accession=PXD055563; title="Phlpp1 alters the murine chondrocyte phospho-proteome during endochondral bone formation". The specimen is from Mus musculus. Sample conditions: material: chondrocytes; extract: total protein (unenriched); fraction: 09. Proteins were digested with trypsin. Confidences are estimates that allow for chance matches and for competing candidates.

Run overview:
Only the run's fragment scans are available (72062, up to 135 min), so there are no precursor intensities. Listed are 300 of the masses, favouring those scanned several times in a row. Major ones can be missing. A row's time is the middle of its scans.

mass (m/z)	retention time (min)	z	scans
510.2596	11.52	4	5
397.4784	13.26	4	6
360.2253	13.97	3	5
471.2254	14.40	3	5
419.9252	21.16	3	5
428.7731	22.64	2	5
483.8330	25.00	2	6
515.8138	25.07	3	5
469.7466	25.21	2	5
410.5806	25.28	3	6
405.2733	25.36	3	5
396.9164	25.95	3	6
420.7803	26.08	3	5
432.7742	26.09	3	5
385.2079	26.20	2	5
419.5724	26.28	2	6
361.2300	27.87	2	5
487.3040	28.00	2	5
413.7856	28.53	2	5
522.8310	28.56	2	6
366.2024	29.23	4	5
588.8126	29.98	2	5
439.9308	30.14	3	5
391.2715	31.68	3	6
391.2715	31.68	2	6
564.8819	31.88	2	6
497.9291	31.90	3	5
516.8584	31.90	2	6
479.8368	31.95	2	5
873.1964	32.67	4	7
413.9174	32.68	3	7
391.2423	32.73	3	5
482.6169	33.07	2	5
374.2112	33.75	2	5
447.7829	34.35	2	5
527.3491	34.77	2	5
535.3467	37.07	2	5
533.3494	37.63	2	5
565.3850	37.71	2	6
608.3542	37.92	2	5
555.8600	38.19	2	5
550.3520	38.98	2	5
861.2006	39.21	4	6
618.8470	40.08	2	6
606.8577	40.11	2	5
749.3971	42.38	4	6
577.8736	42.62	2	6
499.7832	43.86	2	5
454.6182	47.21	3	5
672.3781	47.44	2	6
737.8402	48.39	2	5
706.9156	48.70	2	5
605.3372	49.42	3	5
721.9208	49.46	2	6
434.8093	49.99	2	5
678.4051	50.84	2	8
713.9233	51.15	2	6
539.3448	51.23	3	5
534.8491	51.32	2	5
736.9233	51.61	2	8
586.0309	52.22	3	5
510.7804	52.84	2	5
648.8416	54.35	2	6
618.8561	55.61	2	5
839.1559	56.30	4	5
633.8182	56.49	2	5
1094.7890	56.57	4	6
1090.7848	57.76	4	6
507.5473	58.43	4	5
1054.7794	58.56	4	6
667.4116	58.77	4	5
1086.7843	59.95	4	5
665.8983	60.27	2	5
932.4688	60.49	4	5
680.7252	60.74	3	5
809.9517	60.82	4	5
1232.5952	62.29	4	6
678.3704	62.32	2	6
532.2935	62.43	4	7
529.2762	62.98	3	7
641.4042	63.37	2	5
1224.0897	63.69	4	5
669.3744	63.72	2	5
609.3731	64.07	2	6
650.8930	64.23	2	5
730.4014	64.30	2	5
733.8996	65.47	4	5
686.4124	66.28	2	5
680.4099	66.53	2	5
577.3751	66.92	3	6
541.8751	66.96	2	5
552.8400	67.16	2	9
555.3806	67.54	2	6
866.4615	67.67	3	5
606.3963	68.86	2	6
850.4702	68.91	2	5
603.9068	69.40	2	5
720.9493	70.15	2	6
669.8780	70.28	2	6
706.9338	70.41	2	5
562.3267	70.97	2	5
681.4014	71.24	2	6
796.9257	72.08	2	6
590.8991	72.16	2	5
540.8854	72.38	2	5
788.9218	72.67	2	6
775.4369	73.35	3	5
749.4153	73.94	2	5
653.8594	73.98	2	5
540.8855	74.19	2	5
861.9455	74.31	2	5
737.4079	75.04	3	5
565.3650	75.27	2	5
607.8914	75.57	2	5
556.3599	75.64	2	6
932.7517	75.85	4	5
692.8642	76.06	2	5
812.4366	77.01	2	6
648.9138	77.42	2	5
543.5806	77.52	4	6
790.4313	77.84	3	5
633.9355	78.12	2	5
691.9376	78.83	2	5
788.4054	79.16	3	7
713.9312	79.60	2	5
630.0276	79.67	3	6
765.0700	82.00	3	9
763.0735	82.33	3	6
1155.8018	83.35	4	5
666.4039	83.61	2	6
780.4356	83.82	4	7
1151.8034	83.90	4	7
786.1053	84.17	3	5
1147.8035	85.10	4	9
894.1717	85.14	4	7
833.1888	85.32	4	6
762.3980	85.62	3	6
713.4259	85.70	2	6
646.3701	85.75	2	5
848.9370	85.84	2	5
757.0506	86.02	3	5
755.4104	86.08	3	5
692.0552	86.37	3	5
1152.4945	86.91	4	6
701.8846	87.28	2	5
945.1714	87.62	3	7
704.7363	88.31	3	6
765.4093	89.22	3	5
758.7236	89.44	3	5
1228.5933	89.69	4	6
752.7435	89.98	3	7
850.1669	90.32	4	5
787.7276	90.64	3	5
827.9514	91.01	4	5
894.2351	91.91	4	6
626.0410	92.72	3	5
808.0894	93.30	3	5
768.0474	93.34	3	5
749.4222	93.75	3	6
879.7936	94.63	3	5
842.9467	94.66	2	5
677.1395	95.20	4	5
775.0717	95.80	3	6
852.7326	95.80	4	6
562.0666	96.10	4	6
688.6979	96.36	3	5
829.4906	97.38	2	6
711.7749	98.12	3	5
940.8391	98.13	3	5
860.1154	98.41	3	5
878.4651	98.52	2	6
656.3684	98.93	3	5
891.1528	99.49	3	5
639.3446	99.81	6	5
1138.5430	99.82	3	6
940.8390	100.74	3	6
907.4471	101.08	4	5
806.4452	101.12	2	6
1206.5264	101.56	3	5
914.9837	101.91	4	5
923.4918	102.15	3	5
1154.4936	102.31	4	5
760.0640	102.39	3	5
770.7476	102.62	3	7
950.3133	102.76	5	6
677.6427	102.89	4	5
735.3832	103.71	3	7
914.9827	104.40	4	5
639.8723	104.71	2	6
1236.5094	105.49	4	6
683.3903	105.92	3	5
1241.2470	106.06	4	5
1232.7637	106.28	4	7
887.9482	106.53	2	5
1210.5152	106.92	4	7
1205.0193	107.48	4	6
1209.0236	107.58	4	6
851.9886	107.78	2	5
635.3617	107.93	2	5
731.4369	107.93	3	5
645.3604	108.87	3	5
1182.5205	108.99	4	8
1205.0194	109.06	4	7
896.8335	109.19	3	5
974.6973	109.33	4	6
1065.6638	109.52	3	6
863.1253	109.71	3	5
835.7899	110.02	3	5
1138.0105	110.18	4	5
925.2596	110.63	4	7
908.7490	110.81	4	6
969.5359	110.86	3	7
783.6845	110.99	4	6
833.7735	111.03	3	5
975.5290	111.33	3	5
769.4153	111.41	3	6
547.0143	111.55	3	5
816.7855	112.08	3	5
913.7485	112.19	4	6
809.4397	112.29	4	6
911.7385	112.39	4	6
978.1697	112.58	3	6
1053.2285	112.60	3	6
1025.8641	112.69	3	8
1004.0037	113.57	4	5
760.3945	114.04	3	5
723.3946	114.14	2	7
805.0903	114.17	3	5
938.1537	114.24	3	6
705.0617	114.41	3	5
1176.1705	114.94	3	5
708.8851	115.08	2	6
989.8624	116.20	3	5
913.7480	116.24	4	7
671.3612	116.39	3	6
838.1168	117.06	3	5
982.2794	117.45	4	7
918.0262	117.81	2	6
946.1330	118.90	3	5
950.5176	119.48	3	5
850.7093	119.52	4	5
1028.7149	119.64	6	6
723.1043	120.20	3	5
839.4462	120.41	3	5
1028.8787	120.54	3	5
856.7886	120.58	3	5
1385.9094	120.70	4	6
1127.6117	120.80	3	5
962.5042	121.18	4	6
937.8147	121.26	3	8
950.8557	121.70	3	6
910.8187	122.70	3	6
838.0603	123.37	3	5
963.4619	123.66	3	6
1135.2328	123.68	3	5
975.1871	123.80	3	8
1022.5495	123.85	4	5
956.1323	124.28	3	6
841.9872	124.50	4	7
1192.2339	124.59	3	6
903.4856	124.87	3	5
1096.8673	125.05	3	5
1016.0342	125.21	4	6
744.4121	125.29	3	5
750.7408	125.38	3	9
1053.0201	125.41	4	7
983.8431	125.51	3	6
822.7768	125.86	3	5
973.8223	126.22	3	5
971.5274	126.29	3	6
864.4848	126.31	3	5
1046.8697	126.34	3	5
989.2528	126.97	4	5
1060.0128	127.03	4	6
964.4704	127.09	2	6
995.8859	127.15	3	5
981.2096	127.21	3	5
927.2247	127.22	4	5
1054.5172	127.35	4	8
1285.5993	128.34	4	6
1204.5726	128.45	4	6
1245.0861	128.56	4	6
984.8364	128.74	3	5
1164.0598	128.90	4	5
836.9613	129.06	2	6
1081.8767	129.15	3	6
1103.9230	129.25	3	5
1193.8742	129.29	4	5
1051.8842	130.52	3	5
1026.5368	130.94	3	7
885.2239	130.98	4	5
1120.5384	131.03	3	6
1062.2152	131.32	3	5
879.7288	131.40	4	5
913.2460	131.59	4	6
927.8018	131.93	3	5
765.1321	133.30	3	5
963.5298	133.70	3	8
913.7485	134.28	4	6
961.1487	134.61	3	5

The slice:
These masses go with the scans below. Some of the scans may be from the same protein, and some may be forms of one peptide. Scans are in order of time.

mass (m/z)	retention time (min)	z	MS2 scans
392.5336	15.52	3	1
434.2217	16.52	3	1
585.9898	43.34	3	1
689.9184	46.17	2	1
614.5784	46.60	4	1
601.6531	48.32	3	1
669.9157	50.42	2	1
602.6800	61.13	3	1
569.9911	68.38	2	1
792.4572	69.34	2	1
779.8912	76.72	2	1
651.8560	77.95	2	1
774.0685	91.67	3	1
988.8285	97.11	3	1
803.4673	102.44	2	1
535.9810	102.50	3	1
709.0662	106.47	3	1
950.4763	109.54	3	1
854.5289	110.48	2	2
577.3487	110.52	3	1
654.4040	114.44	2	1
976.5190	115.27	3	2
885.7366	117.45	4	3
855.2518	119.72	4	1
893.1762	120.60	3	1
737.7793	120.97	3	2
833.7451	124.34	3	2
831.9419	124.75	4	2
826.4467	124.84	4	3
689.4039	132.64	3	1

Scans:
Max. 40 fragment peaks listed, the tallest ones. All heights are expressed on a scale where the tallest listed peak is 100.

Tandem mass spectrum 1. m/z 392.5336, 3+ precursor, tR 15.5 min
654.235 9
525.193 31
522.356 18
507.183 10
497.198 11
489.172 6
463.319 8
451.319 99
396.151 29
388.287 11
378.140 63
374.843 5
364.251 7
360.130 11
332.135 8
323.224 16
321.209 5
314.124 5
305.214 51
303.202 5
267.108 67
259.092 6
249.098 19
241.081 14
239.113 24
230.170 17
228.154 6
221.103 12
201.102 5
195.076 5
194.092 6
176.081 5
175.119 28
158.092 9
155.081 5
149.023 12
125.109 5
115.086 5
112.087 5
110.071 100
Peak identities:
immonium H 110.071
a2 239.113
internal EE-H2O 241.081
b2-H2O 249.098
internal EE 259.092
b2 267.108
intact tag 305.214
b3-H2O 378.140
b3 396.151
y1 451.319
a4 497.198
b4-H2O 507.183
y2 522.356
b4 525.193
b5 654.235
Peptide call: HEEEEAK(tmtpro)
ID confidence: near certain
Protein: Proteasome subunit alpha type-4 (Psma4, Q9R1P0)

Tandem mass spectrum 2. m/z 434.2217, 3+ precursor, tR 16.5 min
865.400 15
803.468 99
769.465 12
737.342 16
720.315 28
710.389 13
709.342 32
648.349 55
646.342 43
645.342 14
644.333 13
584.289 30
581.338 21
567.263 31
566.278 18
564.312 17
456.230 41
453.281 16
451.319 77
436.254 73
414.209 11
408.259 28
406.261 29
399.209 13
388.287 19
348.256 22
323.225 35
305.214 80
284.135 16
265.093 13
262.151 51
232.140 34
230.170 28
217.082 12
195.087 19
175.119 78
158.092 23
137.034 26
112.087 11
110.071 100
Peak identities:
immonium H 110.071
immonium R-NH3 112.087
y1-NH3 158.092
y1 175.119
internal GH 195.087
y2 262.151
y5-NH3²⁺ 284.135
intact tag 305.214
y3 399.209
a1 408.259
b4-H2O²⁺ 414.209
b1 436.254
y4 456.230
b2 564.312
y5-H2O 566.278
y5-NH3 567.263
y5 584.289
y6-NH3 720.315
y6 737.342
y7 865.400
Peptide call: (tmtpro)-MQH(ox)QGHSR
ID confidence: near certain
Protein: Vacuolar protein sorting-associated protein 35 (Vps35, Q9EQH3)

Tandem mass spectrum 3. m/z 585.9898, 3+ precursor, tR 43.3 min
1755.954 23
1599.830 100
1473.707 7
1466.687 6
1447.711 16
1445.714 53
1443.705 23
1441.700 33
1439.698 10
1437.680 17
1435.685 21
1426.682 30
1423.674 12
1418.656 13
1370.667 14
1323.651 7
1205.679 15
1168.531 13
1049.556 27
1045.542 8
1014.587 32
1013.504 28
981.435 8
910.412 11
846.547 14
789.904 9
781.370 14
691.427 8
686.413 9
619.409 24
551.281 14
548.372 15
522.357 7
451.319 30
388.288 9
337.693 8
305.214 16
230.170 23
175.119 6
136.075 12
Peak identities:
intact tag 305.214
y1 451.319
y2 522.357
b2 551.281
y3 619.409
b4 781.370
y5 846.547
b5 910.412
y8 1205.679
parent 1755.954
Peptide call: (tmtpro)-MDTEEARPAK(tmtpro)
ID confidence: near certain
Protein: RNA-binding protein PNO1 (Pno1, Q9CPS7)

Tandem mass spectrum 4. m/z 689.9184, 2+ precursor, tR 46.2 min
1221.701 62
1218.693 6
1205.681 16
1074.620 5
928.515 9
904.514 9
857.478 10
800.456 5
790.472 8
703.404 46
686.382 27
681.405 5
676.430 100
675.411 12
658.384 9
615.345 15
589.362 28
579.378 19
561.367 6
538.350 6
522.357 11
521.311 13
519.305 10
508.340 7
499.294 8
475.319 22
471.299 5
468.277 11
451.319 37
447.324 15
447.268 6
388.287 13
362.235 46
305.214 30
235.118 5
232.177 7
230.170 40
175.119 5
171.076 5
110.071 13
Peak identities:
intact tag 305.214
b1 362.235
a2 447.324
y1 451.319
b2 475.319
y2 522.357
a3 561.367
y3 579.378
b3 589.362
a4 675.411
y4 676.430
parent-NH3²⁺ 681.405
b4-NH3 686.382
b4 703.404
y5 790.472
b5 800.456
b6 857.478
y6 904.514
b7 928.515
Peptide call: (tmtpro)-GINNPGAK(tmtpro)
ID confidence: near certain
Protein: Protein sidekick-2 (Sdk2, Q6V4S5)

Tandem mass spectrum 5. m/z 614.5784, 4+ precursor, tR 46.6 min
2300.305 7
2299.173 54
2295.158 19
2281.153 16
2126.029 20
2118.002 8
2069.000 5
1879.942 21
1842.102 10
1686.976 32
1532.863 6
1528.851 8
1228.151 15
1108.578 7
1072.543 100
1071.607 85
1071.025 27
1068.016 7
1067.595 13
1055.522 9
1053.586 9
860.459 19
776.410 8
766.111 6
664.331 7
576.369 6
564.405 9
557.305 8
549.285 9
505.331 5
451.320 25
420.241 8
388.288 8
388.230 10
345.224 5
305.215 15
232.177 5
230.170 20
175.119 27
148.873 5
Peak identities:
y1 175.119
intact tag 305.215
y3 345.224
b1 420.241
b2 549.285
b4 776.410
y7 860.459
parent²⁺ 1228.151
Peptide call: (tmtpro)-DELNEK(tmtpro)EETREEAVR
ID confidence: very likely
Protein: Retinaldehyde-binding protein 1 (Rlbp1, Q9Z275)

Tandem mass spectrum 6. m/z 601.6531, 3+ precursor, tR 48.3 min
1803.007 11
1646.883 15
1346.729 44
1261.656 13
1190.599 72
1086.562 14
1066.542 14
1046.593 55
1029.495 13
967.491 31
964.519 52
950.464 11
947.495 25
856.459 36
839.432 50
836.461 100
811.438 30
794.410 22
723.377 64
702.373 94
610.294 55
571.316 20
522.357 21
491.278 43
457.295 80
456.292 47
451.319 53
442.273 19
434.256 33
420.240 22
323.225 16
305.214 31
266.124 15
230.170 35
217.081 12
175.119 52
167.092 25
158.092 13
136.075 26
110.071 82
Peak identities:
immonium H 110.071
immonium Y 136.075
y1-NH3 158.092
y1 175.119
internal HQ 266.124
intact tag 305.214
b1 434.256
b2 491.278
y5 610.294
b4 702.373
y6 723.377
a5 811.438
y7 836.461
b5 839.432
y8-NH3 947.495
b6-NH3 950.464
y8 964.519
b6 967.491
Peptide call: (tmtpro)-EGPNHQLISYQGR
ID confidence: near certain
Protein: Semaphorin-3C (Sema3c, Q62181)

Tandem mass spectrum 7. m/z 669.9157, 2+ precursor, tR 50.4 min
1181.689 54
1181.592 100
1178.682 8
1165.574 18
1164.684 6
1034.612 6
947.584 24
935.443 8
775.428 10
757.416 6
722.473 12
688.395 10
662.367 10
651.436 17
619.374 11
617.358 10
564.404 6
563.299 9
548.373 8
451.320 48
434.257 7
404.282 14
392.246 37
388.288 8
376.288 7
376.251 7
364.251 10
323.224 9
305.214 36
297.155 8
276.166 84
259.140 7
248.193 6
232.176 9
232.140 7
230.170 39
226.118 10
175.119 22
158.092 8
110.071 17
Peak identities:
internal PQA 297.155
intact tag 305.214
a1 364.251
b1 392.246
y1 451.320
y2 564.404
b3 617.358
y3 651.436
b4 688.395
y4 722.473
b5-H2O 757.416
b5 775.428
y6 947.584
Peptide call: (tmtpro)-SPQASIK(tmtpro)
ID confidence: near certain
Protein: Semaphorin-3C (Sema3c, Q62181)

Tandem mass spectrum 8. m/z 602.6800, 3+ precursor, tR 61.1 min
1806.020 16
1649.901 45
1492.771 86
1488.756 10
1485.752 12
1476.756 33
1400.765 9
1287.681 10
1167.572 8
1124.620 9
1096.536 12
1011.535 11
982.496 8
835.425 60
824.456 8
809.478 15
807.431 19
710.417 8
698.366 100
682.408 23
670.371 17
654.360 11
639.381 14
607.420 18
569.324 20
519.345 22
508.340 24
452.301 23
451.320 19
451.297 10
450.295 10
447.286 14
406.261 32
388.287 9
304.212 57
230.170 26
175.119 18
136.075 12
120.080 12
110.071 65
Peak identities:
immonium Y 136.075
y1 175.119
y2²⁺ 304.212
b1 406.261
b2 519.345
y2 607.420
b3 682.408
y4 809.478
y6 1011.535
y7 1124.620
y8 1287.681
y9 1400.765
parent 1806.020
Peptide call: (tmtpro)-TLYISDSDK(tmtpro)R
ID confidence: near certain
Protein: Recombining binding protein suppressor of hairless (Rbpj, P31266)

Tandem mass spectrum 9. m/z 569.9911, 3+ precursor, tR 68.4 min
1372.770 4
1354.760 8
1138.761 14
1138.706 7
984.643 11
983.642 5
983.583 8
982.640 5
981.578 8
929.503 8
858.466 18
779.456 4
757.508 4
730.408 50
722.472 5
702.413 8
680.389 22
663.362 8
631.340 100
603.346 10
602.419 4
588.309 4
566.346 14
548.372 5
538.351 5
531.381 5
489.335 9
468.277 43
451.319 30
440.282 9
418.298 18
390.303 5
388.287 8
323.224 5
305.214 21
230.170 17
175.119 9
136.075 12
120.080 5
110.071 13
Peak identities:
immonium Y 136.075
intact tag 305.214
a1 440.282
y1 451.319
b1 468.277
y2 566.346
a2 603.346
b2 631.340
y3-NH3 663.362
y3 680.389
a3 702.413
b3 730.408
y4 779.456
b4 858.466
b5 929.503
Peptide call: (tmtpro)-YYVQAVNDK(tmtpro)
ID confidence: near certain
Protein: Protein sidekick-2 (Sdk2, Q6V4S5)

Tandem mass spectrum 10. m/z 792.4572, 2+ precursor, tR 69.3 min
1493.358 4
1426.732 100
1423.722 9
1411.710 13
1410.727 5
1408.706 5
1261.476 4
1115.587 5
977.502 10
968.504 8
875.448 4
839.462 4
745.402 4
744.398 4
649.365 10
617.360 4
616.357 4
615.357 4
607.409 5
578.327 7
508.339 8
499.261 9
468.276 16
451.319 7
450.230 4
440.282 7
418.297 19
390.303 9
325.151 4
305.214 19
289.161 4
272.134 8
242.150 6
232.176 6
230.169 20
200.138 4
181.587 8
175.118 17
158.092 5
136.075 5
Peak identities:
intact tag 305.214
a1 390.303
b1 418.297
y1 451.319
y6²⁺ 468.276
y2 508.339
b2 578.327
y3 607.409
b3 649.365
b6 977.502
b8-H2O 1115.587
Peptide call: (tmtpro)-LC(cam)AVNDVGK(tmtpro)
ID confidence: near certain
Protein: Protein sidekick-2 (Sdk2, Q6V4S5)

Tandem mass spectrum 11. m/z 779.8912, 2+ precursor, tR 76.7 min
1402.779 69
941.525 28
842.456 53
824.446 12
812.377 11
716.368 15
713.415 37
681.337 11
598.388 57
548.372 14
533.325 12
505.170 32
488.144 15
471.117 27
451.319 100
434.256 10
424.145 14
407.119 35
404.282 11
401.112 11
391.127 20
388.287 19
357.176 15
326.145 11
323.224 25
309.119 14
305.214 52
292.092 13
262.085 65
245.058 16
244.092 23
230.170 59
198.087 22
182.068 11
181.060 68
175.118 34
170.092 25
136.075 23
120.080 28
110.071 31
Peak identities:
immonium F 120.080
b2-CH4SO 198.087
b2-NH3 245.058
b2 262.085
intact tag 305.214
b3-CH4SO 326.145
internal QDL 357.176
internal M(ox)QD 391.127
y1 451.319
b4-NH3 488.144
b4 505.170
y2 598.388
y3 713.415
y4-H2O 824.446
y4 842.456
y5 941.525
Peptide call: NM(ox)QDLVEDFK(tmtpro)
ID confidence: near certain
Protein: Keratin, type II cytoskeletal 5 (KRT5, P13647, Homo sapiens) (or a close relative), a common contaminant

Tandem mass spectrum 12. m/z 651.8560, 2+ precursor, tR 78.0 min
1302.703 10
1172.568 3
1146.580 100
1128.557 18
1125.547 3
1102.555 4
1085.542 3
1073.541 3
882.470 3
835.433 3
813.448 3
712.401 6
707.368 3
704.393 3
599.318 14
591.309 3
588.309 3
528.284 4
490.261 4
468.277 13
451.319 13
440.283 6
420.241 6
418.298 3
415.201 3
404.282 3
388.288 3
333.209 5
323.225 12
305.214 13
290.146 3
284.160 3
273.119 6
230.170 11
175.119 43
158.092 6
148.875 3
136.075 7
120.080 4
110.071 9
Peak identities:
immonium Y 136.075
y1-NH3 158.092
y1 175.119
y2-NH3 273.119
y2 290.146
intact tag 305.214
a1 440.283
b1 468.277
y4 490.261
y5 591.309
b2 599.318
y6 704.393
b3 712.401
b4 813.448
y7 835.433
b5-H2O 882.470
parent 1302.703
Peptide call: (tmtpro)-YMITSLDR
ID confidence: near certain
Protein: Protein sidekick-2 (Sdk2, Q6V4S5)

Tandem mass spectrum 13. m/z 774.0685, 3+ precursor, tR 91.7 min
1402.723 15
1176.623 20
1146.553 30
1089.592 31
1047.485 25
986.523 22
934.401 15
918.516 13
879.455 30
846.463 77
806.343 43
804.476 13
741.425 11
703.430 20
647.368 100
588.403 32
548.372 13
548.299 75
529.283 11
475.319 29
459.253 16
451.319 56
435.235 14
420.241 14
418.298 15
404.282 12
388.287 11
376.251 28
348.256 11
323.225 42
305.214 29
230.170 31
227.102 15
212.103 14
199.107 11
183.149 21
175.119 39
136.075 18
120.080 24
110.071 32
Peak identities:
y1 175.119
intact tag 305.214
b1 420.241
b2-H2O 459.253
b3 548.299
b4 647.368
y7 806.343
b6 846.463
y8 934.401
b8-H2O 986.523
y9 1047.485
y10 1146.553
Peptide call: (tmtpro)-N(deam)GAVQAASAVVLQGGEEMQR
ID confidence: very likely
Protein: Xaa-Pro dipeptidase (Pepd, Q11136)

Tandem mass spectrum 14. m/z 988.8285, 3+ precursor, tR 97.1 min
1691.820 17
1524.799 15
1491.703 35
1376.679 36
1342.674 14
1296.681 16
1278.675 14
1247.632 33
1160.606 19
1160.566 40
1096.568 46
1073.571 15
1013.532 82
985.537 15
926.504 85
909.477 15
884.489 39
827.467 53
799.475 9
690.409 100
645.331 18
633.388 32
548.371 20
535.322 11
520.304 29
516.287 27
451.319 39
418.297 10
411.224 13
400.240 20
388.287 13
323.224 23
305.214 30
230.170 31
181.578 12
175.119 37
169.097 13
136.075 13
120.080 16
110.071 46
Peak identities:
immonium H 110.071
immonium F 120.080
internal PA 169.097
y1 175.119
intact tag 305.214
internal PALE 411.224
y4 516.287
b3 520.304
b4 633.388
y5 645.331
b5 690.409
a6 799.475
b6 827.467
b7 884.489
y8-NH3 909.477
y8 926.504
a8 985.537
b8 1013.532
y9 1073.571
b9-CH4SO 1096.568
b9 1160.566
y10 1160.606
y11 1247.632
b11-CH4SO 1296.681
b11-H2O 1342.674
y12 1376.679
y13 1491.703
b13-CH4SO 1524.799
y15 1691.820
Peptide call: (tmtpro)-SGALGHGEM(ox)LSLDESSFPALELNNR
ID confidence: near certain
Protein: Protein sidekick-2 (Sdk2, Q6V4S5)

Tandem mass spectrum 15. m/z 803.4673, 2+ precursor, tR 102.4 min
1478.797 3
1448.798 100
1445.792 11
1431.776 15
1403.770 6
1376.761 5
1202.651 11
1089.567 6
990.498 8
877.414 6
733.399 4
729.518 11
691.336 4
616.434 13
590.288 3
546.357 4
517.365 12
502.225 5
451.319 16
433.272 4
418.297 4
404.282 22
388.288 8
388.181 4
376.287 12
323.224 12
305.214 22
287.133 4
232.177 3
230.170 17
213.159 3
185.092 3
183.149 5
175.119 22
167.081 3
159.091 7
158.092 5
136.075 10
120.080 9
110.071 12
Peak identities:
y1-NH3 158.092
immonium W 159.091
y1 175.119
y2-NH3 287.133
intact tag 305.214
a1 376.287
y3-NH3 388.181
b1 404.282
y4-NH3 502.225
b2 517.365
y5 590.288
b3 616.434
y6 691.336
b4 729.518
y7 877.414
y8 990.498
y9 1089.567
y10 1202.651
Peptide call: (tmtpro)-VIVLWTANTER
ID confidence: near certain
Protein: Inositol-3-phosphate synthase 1 (Isyna1, Q9JHU9)

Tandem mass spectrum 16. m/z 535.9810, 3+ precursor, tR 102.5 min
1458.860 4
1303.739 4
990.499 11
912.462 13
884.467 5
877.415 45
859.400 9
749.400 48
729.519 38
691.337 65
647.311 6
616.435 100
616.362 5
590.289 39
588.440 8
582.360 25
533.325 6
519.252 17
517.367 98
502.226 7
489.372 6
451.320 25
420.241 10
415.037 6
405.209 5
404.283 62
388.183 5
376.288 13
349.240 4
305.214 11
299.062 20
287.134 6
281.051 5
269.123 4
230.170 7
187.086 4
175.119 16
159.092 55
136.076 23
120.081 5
The same neutral mass as scan 15, in a different charge state and at about the same time. Recurring here: scan 15's b2, b3, b4, y1, y5, y6, y7 and y8.
Peak identities:
immonium W 159.092
y1 175.119
y2-NH3 287.134
intact tag 305.214
a1 376.288
y3-NH3 388.183
b1 404.283
y3 405.209
a2 489.372
y4-NH3 502.226
b2 517.367
y4 519.252
a3 588.440
y5 590.289
b3 616.435
y6 691.337
b4 729.519
y7-H2O 859.400
y7 877.415
y8 990.499
Peptide call: (tmtpro)-VIVLWTANTER
ID confidence: near certain
Protein: Inositol-3-phosphate synthase 1 (Isyna1, Q9JHU9)

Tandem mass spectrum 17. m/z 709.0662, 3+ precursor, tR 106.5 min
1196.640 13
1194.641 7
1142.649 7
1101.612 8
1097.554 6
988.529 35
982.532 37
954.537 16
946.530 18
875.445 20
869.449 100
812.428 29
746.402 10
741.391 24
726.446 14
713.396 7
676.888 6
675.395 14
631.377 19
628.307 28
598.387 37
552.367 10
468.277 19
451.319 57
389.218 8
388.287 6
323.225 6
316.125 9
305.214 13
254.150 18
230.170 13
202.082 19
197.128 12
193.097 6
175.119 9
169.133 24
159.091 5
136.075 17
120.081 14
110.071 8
Peak identities:
immonium F 120.081
immonium Y 136.075
internal PV-CO 169.133
internal PV 197.128
internal PVG 254.150
intact tag 305.214
y1 451.319
b1 468.277
y2 598.387
b2 628.307
a3 713.396
y3 726.446
b3 741.391
b4 812.428
b5 869.449
y5 946.530
a6 954.537
b6 982.532
y7 1142.649
Peptide call: (tmtpro)-YC(cam)LAGLPVGYQFK(tmtpro) isolated at M+1
ID confidence: near certain
Protein: Protein sidekick-2 (Sdk2, Q6V4S5)

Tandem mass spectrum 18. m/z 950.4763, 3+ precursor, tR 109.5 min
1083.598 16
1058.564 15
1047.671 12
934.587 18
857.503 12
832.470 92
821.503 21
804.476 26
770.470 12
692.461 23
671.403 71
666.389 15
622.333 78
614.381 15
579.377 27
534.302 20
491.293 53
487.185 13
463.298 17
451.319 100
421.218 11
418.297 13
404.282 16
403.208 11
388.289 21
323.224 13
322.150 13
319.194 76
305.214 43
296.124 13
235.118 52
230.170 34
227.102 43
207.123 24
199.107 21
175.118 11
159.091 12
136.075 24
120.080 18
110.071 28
Peak identities:
immonium Y 136.075
immonium W 159.091
internal PE-CO 199.107
internal PE 227.102
intact tag 305.214
y1 451.319
a1 463.298
internal PEME 487.185
b1 491.293
y2 614.381
b2 622.333
y3 671.403
y4 770.470
a4 804.476
b4 832.470
y5 857.503
b6 1058.564
y7 1083.598
Peptide call: (tmtpro)-WMPLPEMEYNGNPESVGYK(tmtpro)
ID confidence: near certain
Protein: Protein sidekick-2 (Sdk2, Q6V4S5)

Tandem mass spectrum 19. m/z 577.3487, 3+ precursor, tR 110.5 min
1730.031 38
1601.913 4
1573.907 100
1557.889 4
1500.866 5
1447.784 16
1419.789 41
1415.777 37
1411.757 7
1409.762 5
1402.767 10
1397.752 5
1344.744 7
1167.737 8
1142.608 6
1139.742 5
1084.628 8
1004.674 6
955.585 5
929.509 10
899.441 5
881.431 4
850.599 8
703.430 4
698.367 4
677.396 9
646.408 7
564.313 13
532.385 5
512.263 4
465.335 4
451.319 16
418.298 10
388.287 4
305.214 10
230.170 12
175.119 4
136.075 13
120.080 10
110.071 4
Peak identities: no ion series assigned
Peptide call: not identified

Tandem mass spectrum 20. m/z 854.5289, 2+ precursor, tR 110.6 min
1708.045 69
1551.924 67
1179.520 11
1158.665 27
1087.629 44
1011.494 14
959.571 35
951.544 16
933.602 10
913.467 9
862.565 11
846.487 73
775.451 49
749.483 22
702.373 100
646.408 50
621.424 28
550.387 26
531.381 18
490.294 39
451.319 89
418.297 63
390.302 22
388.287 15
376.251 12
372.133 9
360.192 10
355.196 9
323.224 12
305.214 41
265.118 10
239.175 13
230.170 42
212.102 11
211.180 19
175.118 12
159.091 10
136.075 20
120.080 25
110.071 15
Peak identities:
intact tag 305.214
a1 390.302
b1 418.297
y1 451.319
b2 531.381
y2 550.387
y3 621.424
b3 646.408
y4 749.483
b4 775.451
b5 846.487
y5 862.565
y6 933.602
b6 959.571
b7 1087.629
b8 1158.665
parent 1708.045
Peptide call: (tmtpro)-LLDEAIQAVK(tmtpro)
ID confidence: near certain
Protein: Vacuolar protein sorting-associated protein 35 (Vps35, Q9EQH3)

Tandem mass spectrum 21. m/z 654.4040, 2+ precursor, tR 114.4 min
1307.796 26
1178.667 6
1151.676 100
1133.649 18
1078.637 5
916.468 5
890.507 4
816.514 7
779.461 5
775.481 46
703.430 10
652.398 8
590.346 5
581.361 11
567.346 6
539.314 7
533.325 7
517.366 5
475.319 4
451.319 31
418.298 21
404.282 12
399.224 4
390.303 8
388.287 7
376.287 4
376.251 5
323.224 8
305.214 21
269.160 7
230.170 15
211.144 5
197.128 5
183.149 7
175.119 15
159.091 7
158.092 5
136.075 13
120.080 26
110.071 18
Peak identities:
immonium F 120.080
y1-NH3 158.092
y1 175.119
intact tag 305.214
a1 390.303
internal N(deam)GIL 399.224
b1 418.298
b2 533.325
b3 590.346
b4 703.430
y7 775.481
b5 816.514
y8 890.507
parent 1307.796
Peptide call: (tmtpro)-IN(deam)GILLGFR
ID confidence: near certain
Protein: Protein sidekick-2 (Sdk2, Q6V4S5)

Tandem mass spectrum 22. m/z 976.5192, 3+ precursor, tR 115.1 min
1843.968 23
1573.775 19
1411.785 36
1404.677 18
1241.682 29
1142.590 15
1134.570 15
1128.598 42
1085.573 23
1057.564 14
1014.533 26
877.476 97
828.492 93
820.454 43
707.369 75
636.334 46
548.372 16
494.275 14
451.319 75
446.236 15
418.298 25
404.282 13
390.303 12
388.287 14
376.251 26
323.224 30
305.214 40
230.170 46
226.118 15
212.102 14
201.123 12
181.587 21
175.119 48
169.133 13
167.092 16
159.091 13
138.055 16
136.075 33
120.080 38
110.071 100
Peak identities:
immonium H 110.071
y1 175.119
intact tag 305.214
b1 376.251
y4 446.236
b3 636.334
b4 707.369
b5 820.454
y8 828.492
b6 877.476
b7 1014.533
y10 1057.564
b8 1085.573
y11 1128.598
b9 1142.590
y12 1241.682
y14 1411.785
b13 1573.775
Peptide call: (tmtpro)-AMEAIGHAGTC(cam)LGILANDGVLLAAER
ID confidence: near certain
Protein: Proteasome subunit alpha type-4 (Psma4, Q9R1P0)

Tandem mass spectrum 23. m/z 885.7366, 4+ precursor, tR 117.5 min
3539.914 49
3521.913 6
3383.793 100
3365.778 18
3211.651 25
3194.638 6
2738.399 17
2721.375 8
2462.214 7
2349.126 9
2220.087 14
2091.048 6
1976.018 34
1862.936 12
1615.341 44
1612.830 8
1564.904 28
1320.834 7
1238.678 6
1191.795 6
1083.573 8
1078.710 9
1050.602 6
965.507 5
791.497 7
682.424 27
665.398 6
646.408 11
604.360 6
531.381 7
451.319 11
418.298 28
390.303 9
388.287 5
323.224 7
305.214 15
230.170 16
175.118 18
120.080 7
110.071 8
Peak identities:
y1 175.118
intact tag 305.214
a1 390.303
b1 418.298
b2 531.381
b3 646.408
y6-NH3 665.398
y6 682.424
y24³⁺ 965.507
y10-NH3 1050.602
b4 1078.710
b5 1191.795
y12-NH3 1238.678
b6 1320.834
b8 1564.904
y18 1862.936
y19 1976.018
y20 2091.048
y21 2220.087
y22 2349.126
y23 2462.214
b26 3365.778
parent 3539.914
Peptide call: (tmtpro)-IIDK(tmtpro)LEEDISSSMTNSTAASRPPVTLR
ID confidence: very likely
Protein: Poly(rC)-binding protein 2 (Pcbp2, Q61990)

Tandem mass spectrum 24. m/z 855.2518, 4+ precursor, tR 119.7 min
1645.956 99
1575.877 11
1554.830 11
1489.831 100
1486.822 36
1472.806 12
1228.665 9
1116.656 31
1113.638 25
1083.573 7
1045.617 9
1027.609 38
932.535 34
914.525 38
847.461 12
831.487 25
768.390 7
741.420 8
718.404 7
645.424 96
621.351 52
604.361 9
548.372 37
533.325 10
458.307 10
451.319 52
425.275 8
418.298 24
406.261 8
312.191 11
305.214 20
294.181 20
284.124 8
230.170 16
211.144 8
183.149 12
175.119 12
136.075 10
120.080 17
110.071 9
Peak identities:
internal PI-CO 183.149
internal PI 211.144
internal PAD 284.124
internal PIT-H2O 294.181
intact tag 305.214
internal PIT 312.191
b1 406.261
internal PITL 425.275
y1 451.319
y2 548.372
b3 621.351
y3 645.424
b4 718.404
b5 831.487
b6-H2O 914.525
b6 932.535
b7-H2O 1027.609
b7 1045.617
b8 1116.656
Peptide call: (tmtpro)-TSQPITLAVENVGGPADPIAPTIIIPPK(tmtpro)
ID confidence: very likely
Protein: Protein sidekick-2 (Sdk2, Q6V4S5)

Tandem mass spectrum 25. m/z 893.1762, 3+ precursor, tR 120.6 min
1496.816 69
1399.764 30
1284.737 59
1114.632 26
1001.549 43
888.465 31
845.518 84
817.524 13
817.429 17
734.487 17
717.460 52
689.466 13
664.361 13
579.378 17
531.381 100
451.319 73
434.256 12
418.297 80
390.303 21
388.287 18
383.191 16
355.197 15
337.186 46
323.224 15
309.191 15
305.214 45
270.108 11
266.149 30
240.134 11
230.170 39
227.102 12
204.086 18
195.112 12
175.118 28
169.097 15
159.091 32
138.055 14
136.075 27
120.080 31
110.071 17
Peak identities:
immonium H 110.071
immonium Y 136.075
immonium W 159.091
internal PA 169.097
y1 175.118
internal PP 195.112
internal PAA 240.134
internal PPA 266.149
internal PN(deam)G 270.108
intact tag 305.214
internal PPAA 337.186
internal PN(deam)GI 383.191
a1 390.303
b1 418.297
b2 531.381
a3 689.466
b3 717.460
y6 817.429
a4 817.524
b4 845.518
y7 888.465
y8 1001.549
y9 1114.632
y11 1284.737
y12 1399.764
y13 1496.816
Peptide call: (tmtpro)-LIWQPPAAPN(deam)GIILAYQITHR
ID confidence: near certain
Protein: Protein sidekick-2 (Sdk2, Q6V4S5)

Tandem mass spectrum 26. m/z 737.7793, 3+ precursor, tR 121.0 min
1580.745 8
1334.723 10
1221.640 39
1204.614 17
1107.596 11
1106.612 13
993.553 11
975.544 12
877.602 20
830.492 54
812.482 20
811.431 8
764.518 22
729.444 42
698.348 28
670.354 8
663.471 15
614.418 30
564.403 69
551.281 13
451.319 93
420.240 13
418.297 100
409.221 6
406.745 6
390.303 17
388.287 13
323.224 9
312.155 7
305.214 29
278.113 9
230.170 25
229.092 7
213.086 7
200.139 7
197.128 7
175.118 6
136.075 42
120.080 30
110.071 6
Peak identities:
immonium Y 136.075
internal PV 197.128
internal NN 229.092
internal YN 278.113
intact tag 305.214
internal PVD 312.155
a1 390.303
b1 418.297
y1 451.319
y2 564.403
b3 614.418
y3 663.471
b4 729.444
y4 764.518
b5-H2O 812.482
b5 830.492
y5 877.602
b6-H2O 975.544
b6 993.553
b7 1107.596
b8-NH3 1204.614
b8 1221.640
b9 1334.723
Peptide call: (tmtpro)-IPVDTYNNILTVLK(tmtpro)
ID confidence: near certain
Protein: Vacuolar protein sorting-associated protein 35 (Vps35, Q9EQH3)

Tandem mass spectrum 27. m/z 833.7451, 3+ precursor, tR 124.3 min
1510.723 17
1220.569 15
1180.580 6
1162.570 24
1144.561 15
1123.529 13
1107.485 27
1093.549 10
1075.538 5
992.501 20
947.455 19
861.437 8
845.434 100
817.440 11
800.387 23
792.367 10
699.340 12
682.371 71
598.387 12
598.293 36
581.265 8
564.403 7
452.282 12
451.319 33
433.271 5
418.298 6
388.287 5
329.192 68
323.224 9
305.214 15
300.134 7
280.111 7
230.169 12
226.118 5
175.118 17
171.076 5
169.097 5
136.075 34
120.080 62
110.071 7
Peak identities:
immonium F 120.080
immonium Y 136.075
y1 175.118
intact tag 305.214
y3 329.192
b1 452.282
y6-NH3 581.265
y6 598.293
b3 682.371
y7 699.340
y8 800.387
a4 817.440
b4 845.434
y9 947.455
b5 992.501
b6-H2O 1075.538
b6 1093.549
y10 1107.485
b7-H2O 1162.570
b7 1180.580
y11 1220.569
Peptide call: (tmtpro)-FTEYFTSVLC(cam)FTTPGDGPR
ID confidence: near certain
Protein: Protein sidekick-2 (Sdk2, Q6V4S5)

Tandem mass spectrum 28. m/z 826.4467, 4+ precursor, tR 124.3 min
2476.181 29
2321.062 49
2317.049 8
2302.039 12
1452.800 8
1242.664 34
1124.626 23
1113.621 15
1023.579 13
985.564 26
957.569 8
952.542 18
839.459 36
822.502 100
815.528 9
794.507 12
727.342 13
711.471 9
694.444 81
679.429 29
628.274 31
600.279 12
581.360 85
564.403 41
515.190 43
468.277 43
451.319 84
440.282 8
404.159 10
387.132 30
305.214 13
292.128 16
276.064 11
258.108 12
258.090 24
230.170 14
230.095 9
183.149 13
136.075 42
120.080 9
Peak identities:
immonium Y 136.075
internal PC(cam)-CO 230.095
internal PC(cam) 258.090
internal QE 258.108
internal C(cam)D 276.064
internal QY 292.128
intact tag 305.214
internal PC(cam)E 387.132
a1 440.282
y1 451.319
b1 468.277
internal PC(cam)EQ 515.190
y2 564.403
b2 581.360
internal PC(cam)EQL 628.274
y3 679.429
b3 694.444
internal PC(cam)EQLV 727.342
a4 794.507
b4 822.502
y4 839.459
y5 952.542
a5 957.569
b5 985.564
y6 1023.579
b6 1113.621
y7 1124.626
b7 1242.664
b9 1452.800
Peptide call: (tmtpro)-YLLQYQEPIPC(cam)EQLVTALC(cam)DIK(tmtpro)
ID confidence: near certain
Protein: Proteasome subunit alpha type-4 (Psma4, Q9R1P0)

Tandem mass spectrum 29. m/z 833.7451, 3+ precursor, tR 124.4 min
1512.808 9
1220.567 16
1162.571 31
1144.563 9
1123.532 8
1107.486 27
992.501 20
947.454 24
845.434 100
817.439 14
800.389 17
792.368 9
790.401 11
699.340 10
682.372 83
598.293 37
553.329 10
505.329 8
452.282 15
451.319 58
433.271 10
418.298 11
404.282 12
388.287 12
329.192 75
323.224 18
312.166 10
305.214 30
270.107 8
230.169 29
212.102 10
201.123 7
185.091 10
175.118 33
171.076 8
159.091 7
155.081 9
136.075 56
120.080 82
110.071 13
The same precursor as scan 27 and at about the same time. Shared peaks include scan 27's y1, y3, y6, y7, y8, y9, y10 and y11.
Peak identities:
immonium F 120.080
immonium Y 136.075
internal PG 155.081
y1 175.118
internal PGD 270.107
intact tag 305.214
y3-NH3 312.166
y3 329.192
b1 452.282
b2 553.329
y6 598.293
b3 682.372
y7 699.340
y8 800.389
a4 817.439
b4 845.434
y9 947.454
b5 992.501
y10 1107.486
b7-H2O 1162.571
y11 1220.567
Peptide call: (tmtpro)-FTEYFTSVLC(cam)FTTPGDGPR
ID confidence: near certain
Protein: Protein sidekick-2 (Sdk2, Q6V4S5)

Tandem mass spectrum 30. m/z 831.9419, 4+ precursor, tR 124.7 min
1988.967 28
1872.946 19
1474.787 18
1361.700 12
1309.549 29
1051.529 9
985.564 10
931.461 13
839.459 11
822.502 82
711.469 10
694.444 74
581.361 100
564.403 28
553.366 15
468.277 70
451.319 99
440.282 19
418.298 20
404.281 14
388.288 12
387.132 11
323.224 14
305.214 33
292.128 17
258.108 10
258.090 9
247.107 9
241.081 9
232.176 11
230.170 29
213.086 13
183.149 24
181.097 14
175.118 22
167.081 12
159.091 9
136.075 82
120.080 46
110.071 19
Against scan 28, this peptide measures about 21.98 Da heavier. Shared peaks include that scan's b1, b2, b3, b4, b5, y1, y2 and y4. Shifted by that mass: scan 28's b9 to 1474.787.
Peak identities:
immonium Y 136.075
internal PC(cam) 258.090
internal EQ 258.108
internal QY 292.128
intact tag 305.214
internal PC(cam)E 387.132
a1 440.282
y1 451.319
b1 468.277
a2 553.366
y2 564.403
b2 581.361
b3 694.444
b4 822.502
y4 839.459
b5 985.564
b8 1361.700
b9 1474.787
b13 1988.967
Peptide call: (tmtpro)-YLLQYQEPIPC(cam)EQLVTALC(cam)DIK(tmtpro) with a sodium ion in place of a proton (+21.982 Da); the site is not settled
ID confidence: very likely
Protein: Proteasome subunit alpha type-4 (Psma4, Q9R1P0)

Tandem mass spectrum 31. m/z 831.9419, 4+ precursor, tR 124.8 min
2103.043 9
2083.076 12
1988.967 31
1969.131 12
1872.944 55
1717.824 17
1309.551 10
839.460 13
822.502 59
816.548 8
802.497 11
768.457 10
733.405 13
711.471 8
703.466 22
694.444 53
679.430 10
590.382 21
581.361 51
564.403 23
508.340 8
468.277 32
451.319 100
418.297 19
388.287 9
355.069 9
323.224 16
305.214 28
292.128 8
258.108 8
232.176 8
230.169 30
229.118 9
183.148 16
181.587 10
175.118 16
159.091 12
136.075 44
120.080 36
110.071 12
Same precursor as scan 30 and at about the same time. A modification may sit on another residue here, which would move the fragments between the two sites. Recurring here: that scan's b1, b2, b3, b4, b13, y1, y2 and y4.
Peak identities:
immonium Y 136.075
internal DI 229.118
internal QE 258.108
internal QY 292.128
intact tag 305.214
y1 451.319
b1 468.277
y2 564.403
b2 581.361
y3 679.430
b3 694.444
b4 822.502
y4 839.460
y13 1872.944
b13 1988.967
y15 2083.076
Peptide call: (tmtpro)-YLLQYQEPIPC(cam)EQLVTALC(cam)DIK(tmtpro) with a sodium ion in place of a proton (+21.982 Da); the site is not settled
ID confidence: very likely
Protein: Proteasome subunit alpha type-4 (Psma4, Q9R1P0)

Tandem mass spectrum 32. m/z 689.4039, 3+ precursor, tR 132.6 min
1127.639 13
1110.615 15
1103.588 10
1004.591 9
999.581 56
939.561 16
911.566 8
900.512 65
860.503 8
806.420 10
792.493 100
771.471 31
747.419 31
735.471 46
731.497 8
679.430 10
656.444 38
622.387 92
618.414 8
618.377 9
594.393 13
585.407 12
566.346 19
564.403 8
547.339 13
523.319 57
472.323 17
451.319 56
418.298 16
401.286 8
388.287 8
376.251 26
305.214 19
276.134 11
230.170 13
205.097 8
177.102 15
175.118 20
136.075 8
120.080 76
Peak identities:
immonium F 120.080
y1 175.118
internal GF-CO 177.102
internal GF 205.097
internal FQ 276.134
intact tag 305.214
b1 376.251
y3 401.286
y4 472.323
b2 523.319
y5 585.407
a3 594.393
b3 622.387
y6 656.444
b4 735.471
y7 771.471
b5 792.493
y8 900.512
a6 911.566
b6 939.561
y9 999.581
y10-NH3 1110.615
y10 1127.639
Peptide call: (tmtpro)-AFVLGFQVEDALALIR
ID confidence: near certain
Protein: RNA-binding protein PNO1 (Pno1, Q9CPS7)

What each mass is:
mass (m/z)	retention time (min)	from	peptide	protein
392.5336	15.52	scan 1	HEEEEAK(tmtpro)	Psma4
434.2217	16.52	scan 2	(tmtpro)-MQH(ox)QGHSR	Vps35
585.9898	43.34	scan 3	(tmtpro)-MDTEEARPAK(tmtpro)	Pno1
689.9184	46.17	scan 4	(tmtpro)-GINNPGAK(tmtpro)	Sdk2
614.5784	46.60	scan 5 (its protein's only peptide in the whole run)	(tmtpro)-DELNEK(tmtpro)EETREEAVR	Rlbp1 (rests on one peptide)
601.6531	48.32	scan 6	(tmtpro)-EGPNHQLISYQGR	Sema3c
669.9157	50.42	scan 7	(tmtpro)-SPQASIK(tmtpro)	Sema3c
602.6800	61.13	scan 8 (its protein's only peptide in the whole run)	(tmtpro)-TLYISDSDK(tmtpro)R	Rbpj (rests on one peptide)
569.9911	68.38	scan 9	(tmtpro)-YYVQAVNDK(tmtpro)	Sdk2
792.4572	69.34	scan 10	(tmtpro)-LC(cam)AVNDVGK(tmtpro)	Sdk2
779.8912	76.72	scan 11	NM(ox)QDLVEDFK(tmtpro)	KRT5 of Homo sapiens (or a close relative), a contaminant
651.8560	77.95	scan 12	(tmtpro)-YMITSLDR	Sdk2
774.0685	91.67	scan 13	(tmtpro)-N(deam)GAVQAASAVVLQGGEEMQR	Pepd
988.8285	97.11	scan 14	(tmtpro)-SGALGHGEM(ox)LSLDESSFPALELNNR	Sdk2
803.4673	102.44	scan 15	(tmtpro)-VIVLWTANTER	Isyna1
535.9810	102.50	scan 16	(tmtpro)-VIVLWTANTER	Isyna1
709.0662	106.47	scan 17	(tmtpro)-YC(cam)LAGLPVGYQFK(tmtpro) isolated at M+1	Sdk2
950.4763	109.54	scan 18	(tmtpro)-WMPLPEMEYNGNPESVGYK(tmtpro)	Sdk2
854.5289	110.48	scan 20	(tmtpro)-LLDEAIQAVK(tmtpro)	Vps35
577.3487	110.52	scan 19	unlabelled	-
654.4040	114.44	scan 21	(tmtpro)-IN(deam)GILLGFR	Sdk2
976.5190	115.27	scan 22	(tmtpro)-AMEAIGHAGTC(cam)LGILANDGVLLAAER	Psma4
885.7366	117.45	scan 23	(tmtpro)-IIDK(tmtpro)LEEDISSSMTNSTAASRPPVTLR	Pcbp2
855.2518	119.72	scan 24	(tmtpro)-TSQPITLAVENVGGPADPIAPTIIIPPK(tmtpro)	Sdk2
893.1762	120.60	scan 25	(tmtpro)-LIWQPPAAPN(deam)GIILAYQITHR	Sdk2
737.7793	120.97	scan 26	(tmtpro)-IPVDTYNNILTVLK(tmtpro)	Vps35
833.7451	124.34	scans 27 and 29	(tmtpro)-FTEYFTSVLC(cam)FTTPGDGPR	Sdk2
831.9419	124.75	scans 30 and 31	(tmtpro)-YLLQYQEPIPC(cam)EQLVTALC(cam)DIK(tmtpro) plus a sodium ion in place of a proton (+21.982 Da), site not determined	Psma4
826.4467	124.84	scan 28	(tmtpro)-YLLQYQEPIPC(cam)EQLVTALC(cam)DIK(tmtpro)	Psma4
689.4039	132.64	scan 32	(tmtpro)-AFVLGFQVEDALALIR	Pno1

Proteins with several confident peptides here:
- Scans 1, 22, 28, 30 and 31: 3 peptides of Proteasome subunit alpha type-4 (Psma4, Q9R1P0). These scans cover residues 24-49, 97-118 and 240-246 of its 261 residues.
- Scans 2, 20 and 26: 3 peptides of Vacuolar protein sorting-associated protein 35 (Vps35, Q9EQH3). These scans cover residues 15-24, 197-204 and 404-417 of its 796 residues.
- Scans 3 and 32: 2 peptides of RNA-binding protein PNO1 (Pno1, Q9CPS7). These scans cover residues 43-52 and 135-150 of its 248 residues.
- Scans 4, 9, 10, 12, 14, 17, 18, 21, 24, 25, 27 and 29: 11 peptides of Protein sidekick-2 (Sdk2, Q6V4S5). These scans cover residues 80-87, 185-193, 199-226, 669-677, 734-746, 868-886, 1121-1139, 1323-1343, 1534-1542, 1560-1567 and 1976-2000 of its 2176 residues.
- Scans 6 and 7: 2 peptides of Semaphorin-3C (Sema3c, Q62181). These scans cover residues 357-369 and 596-602 of its 751 residues.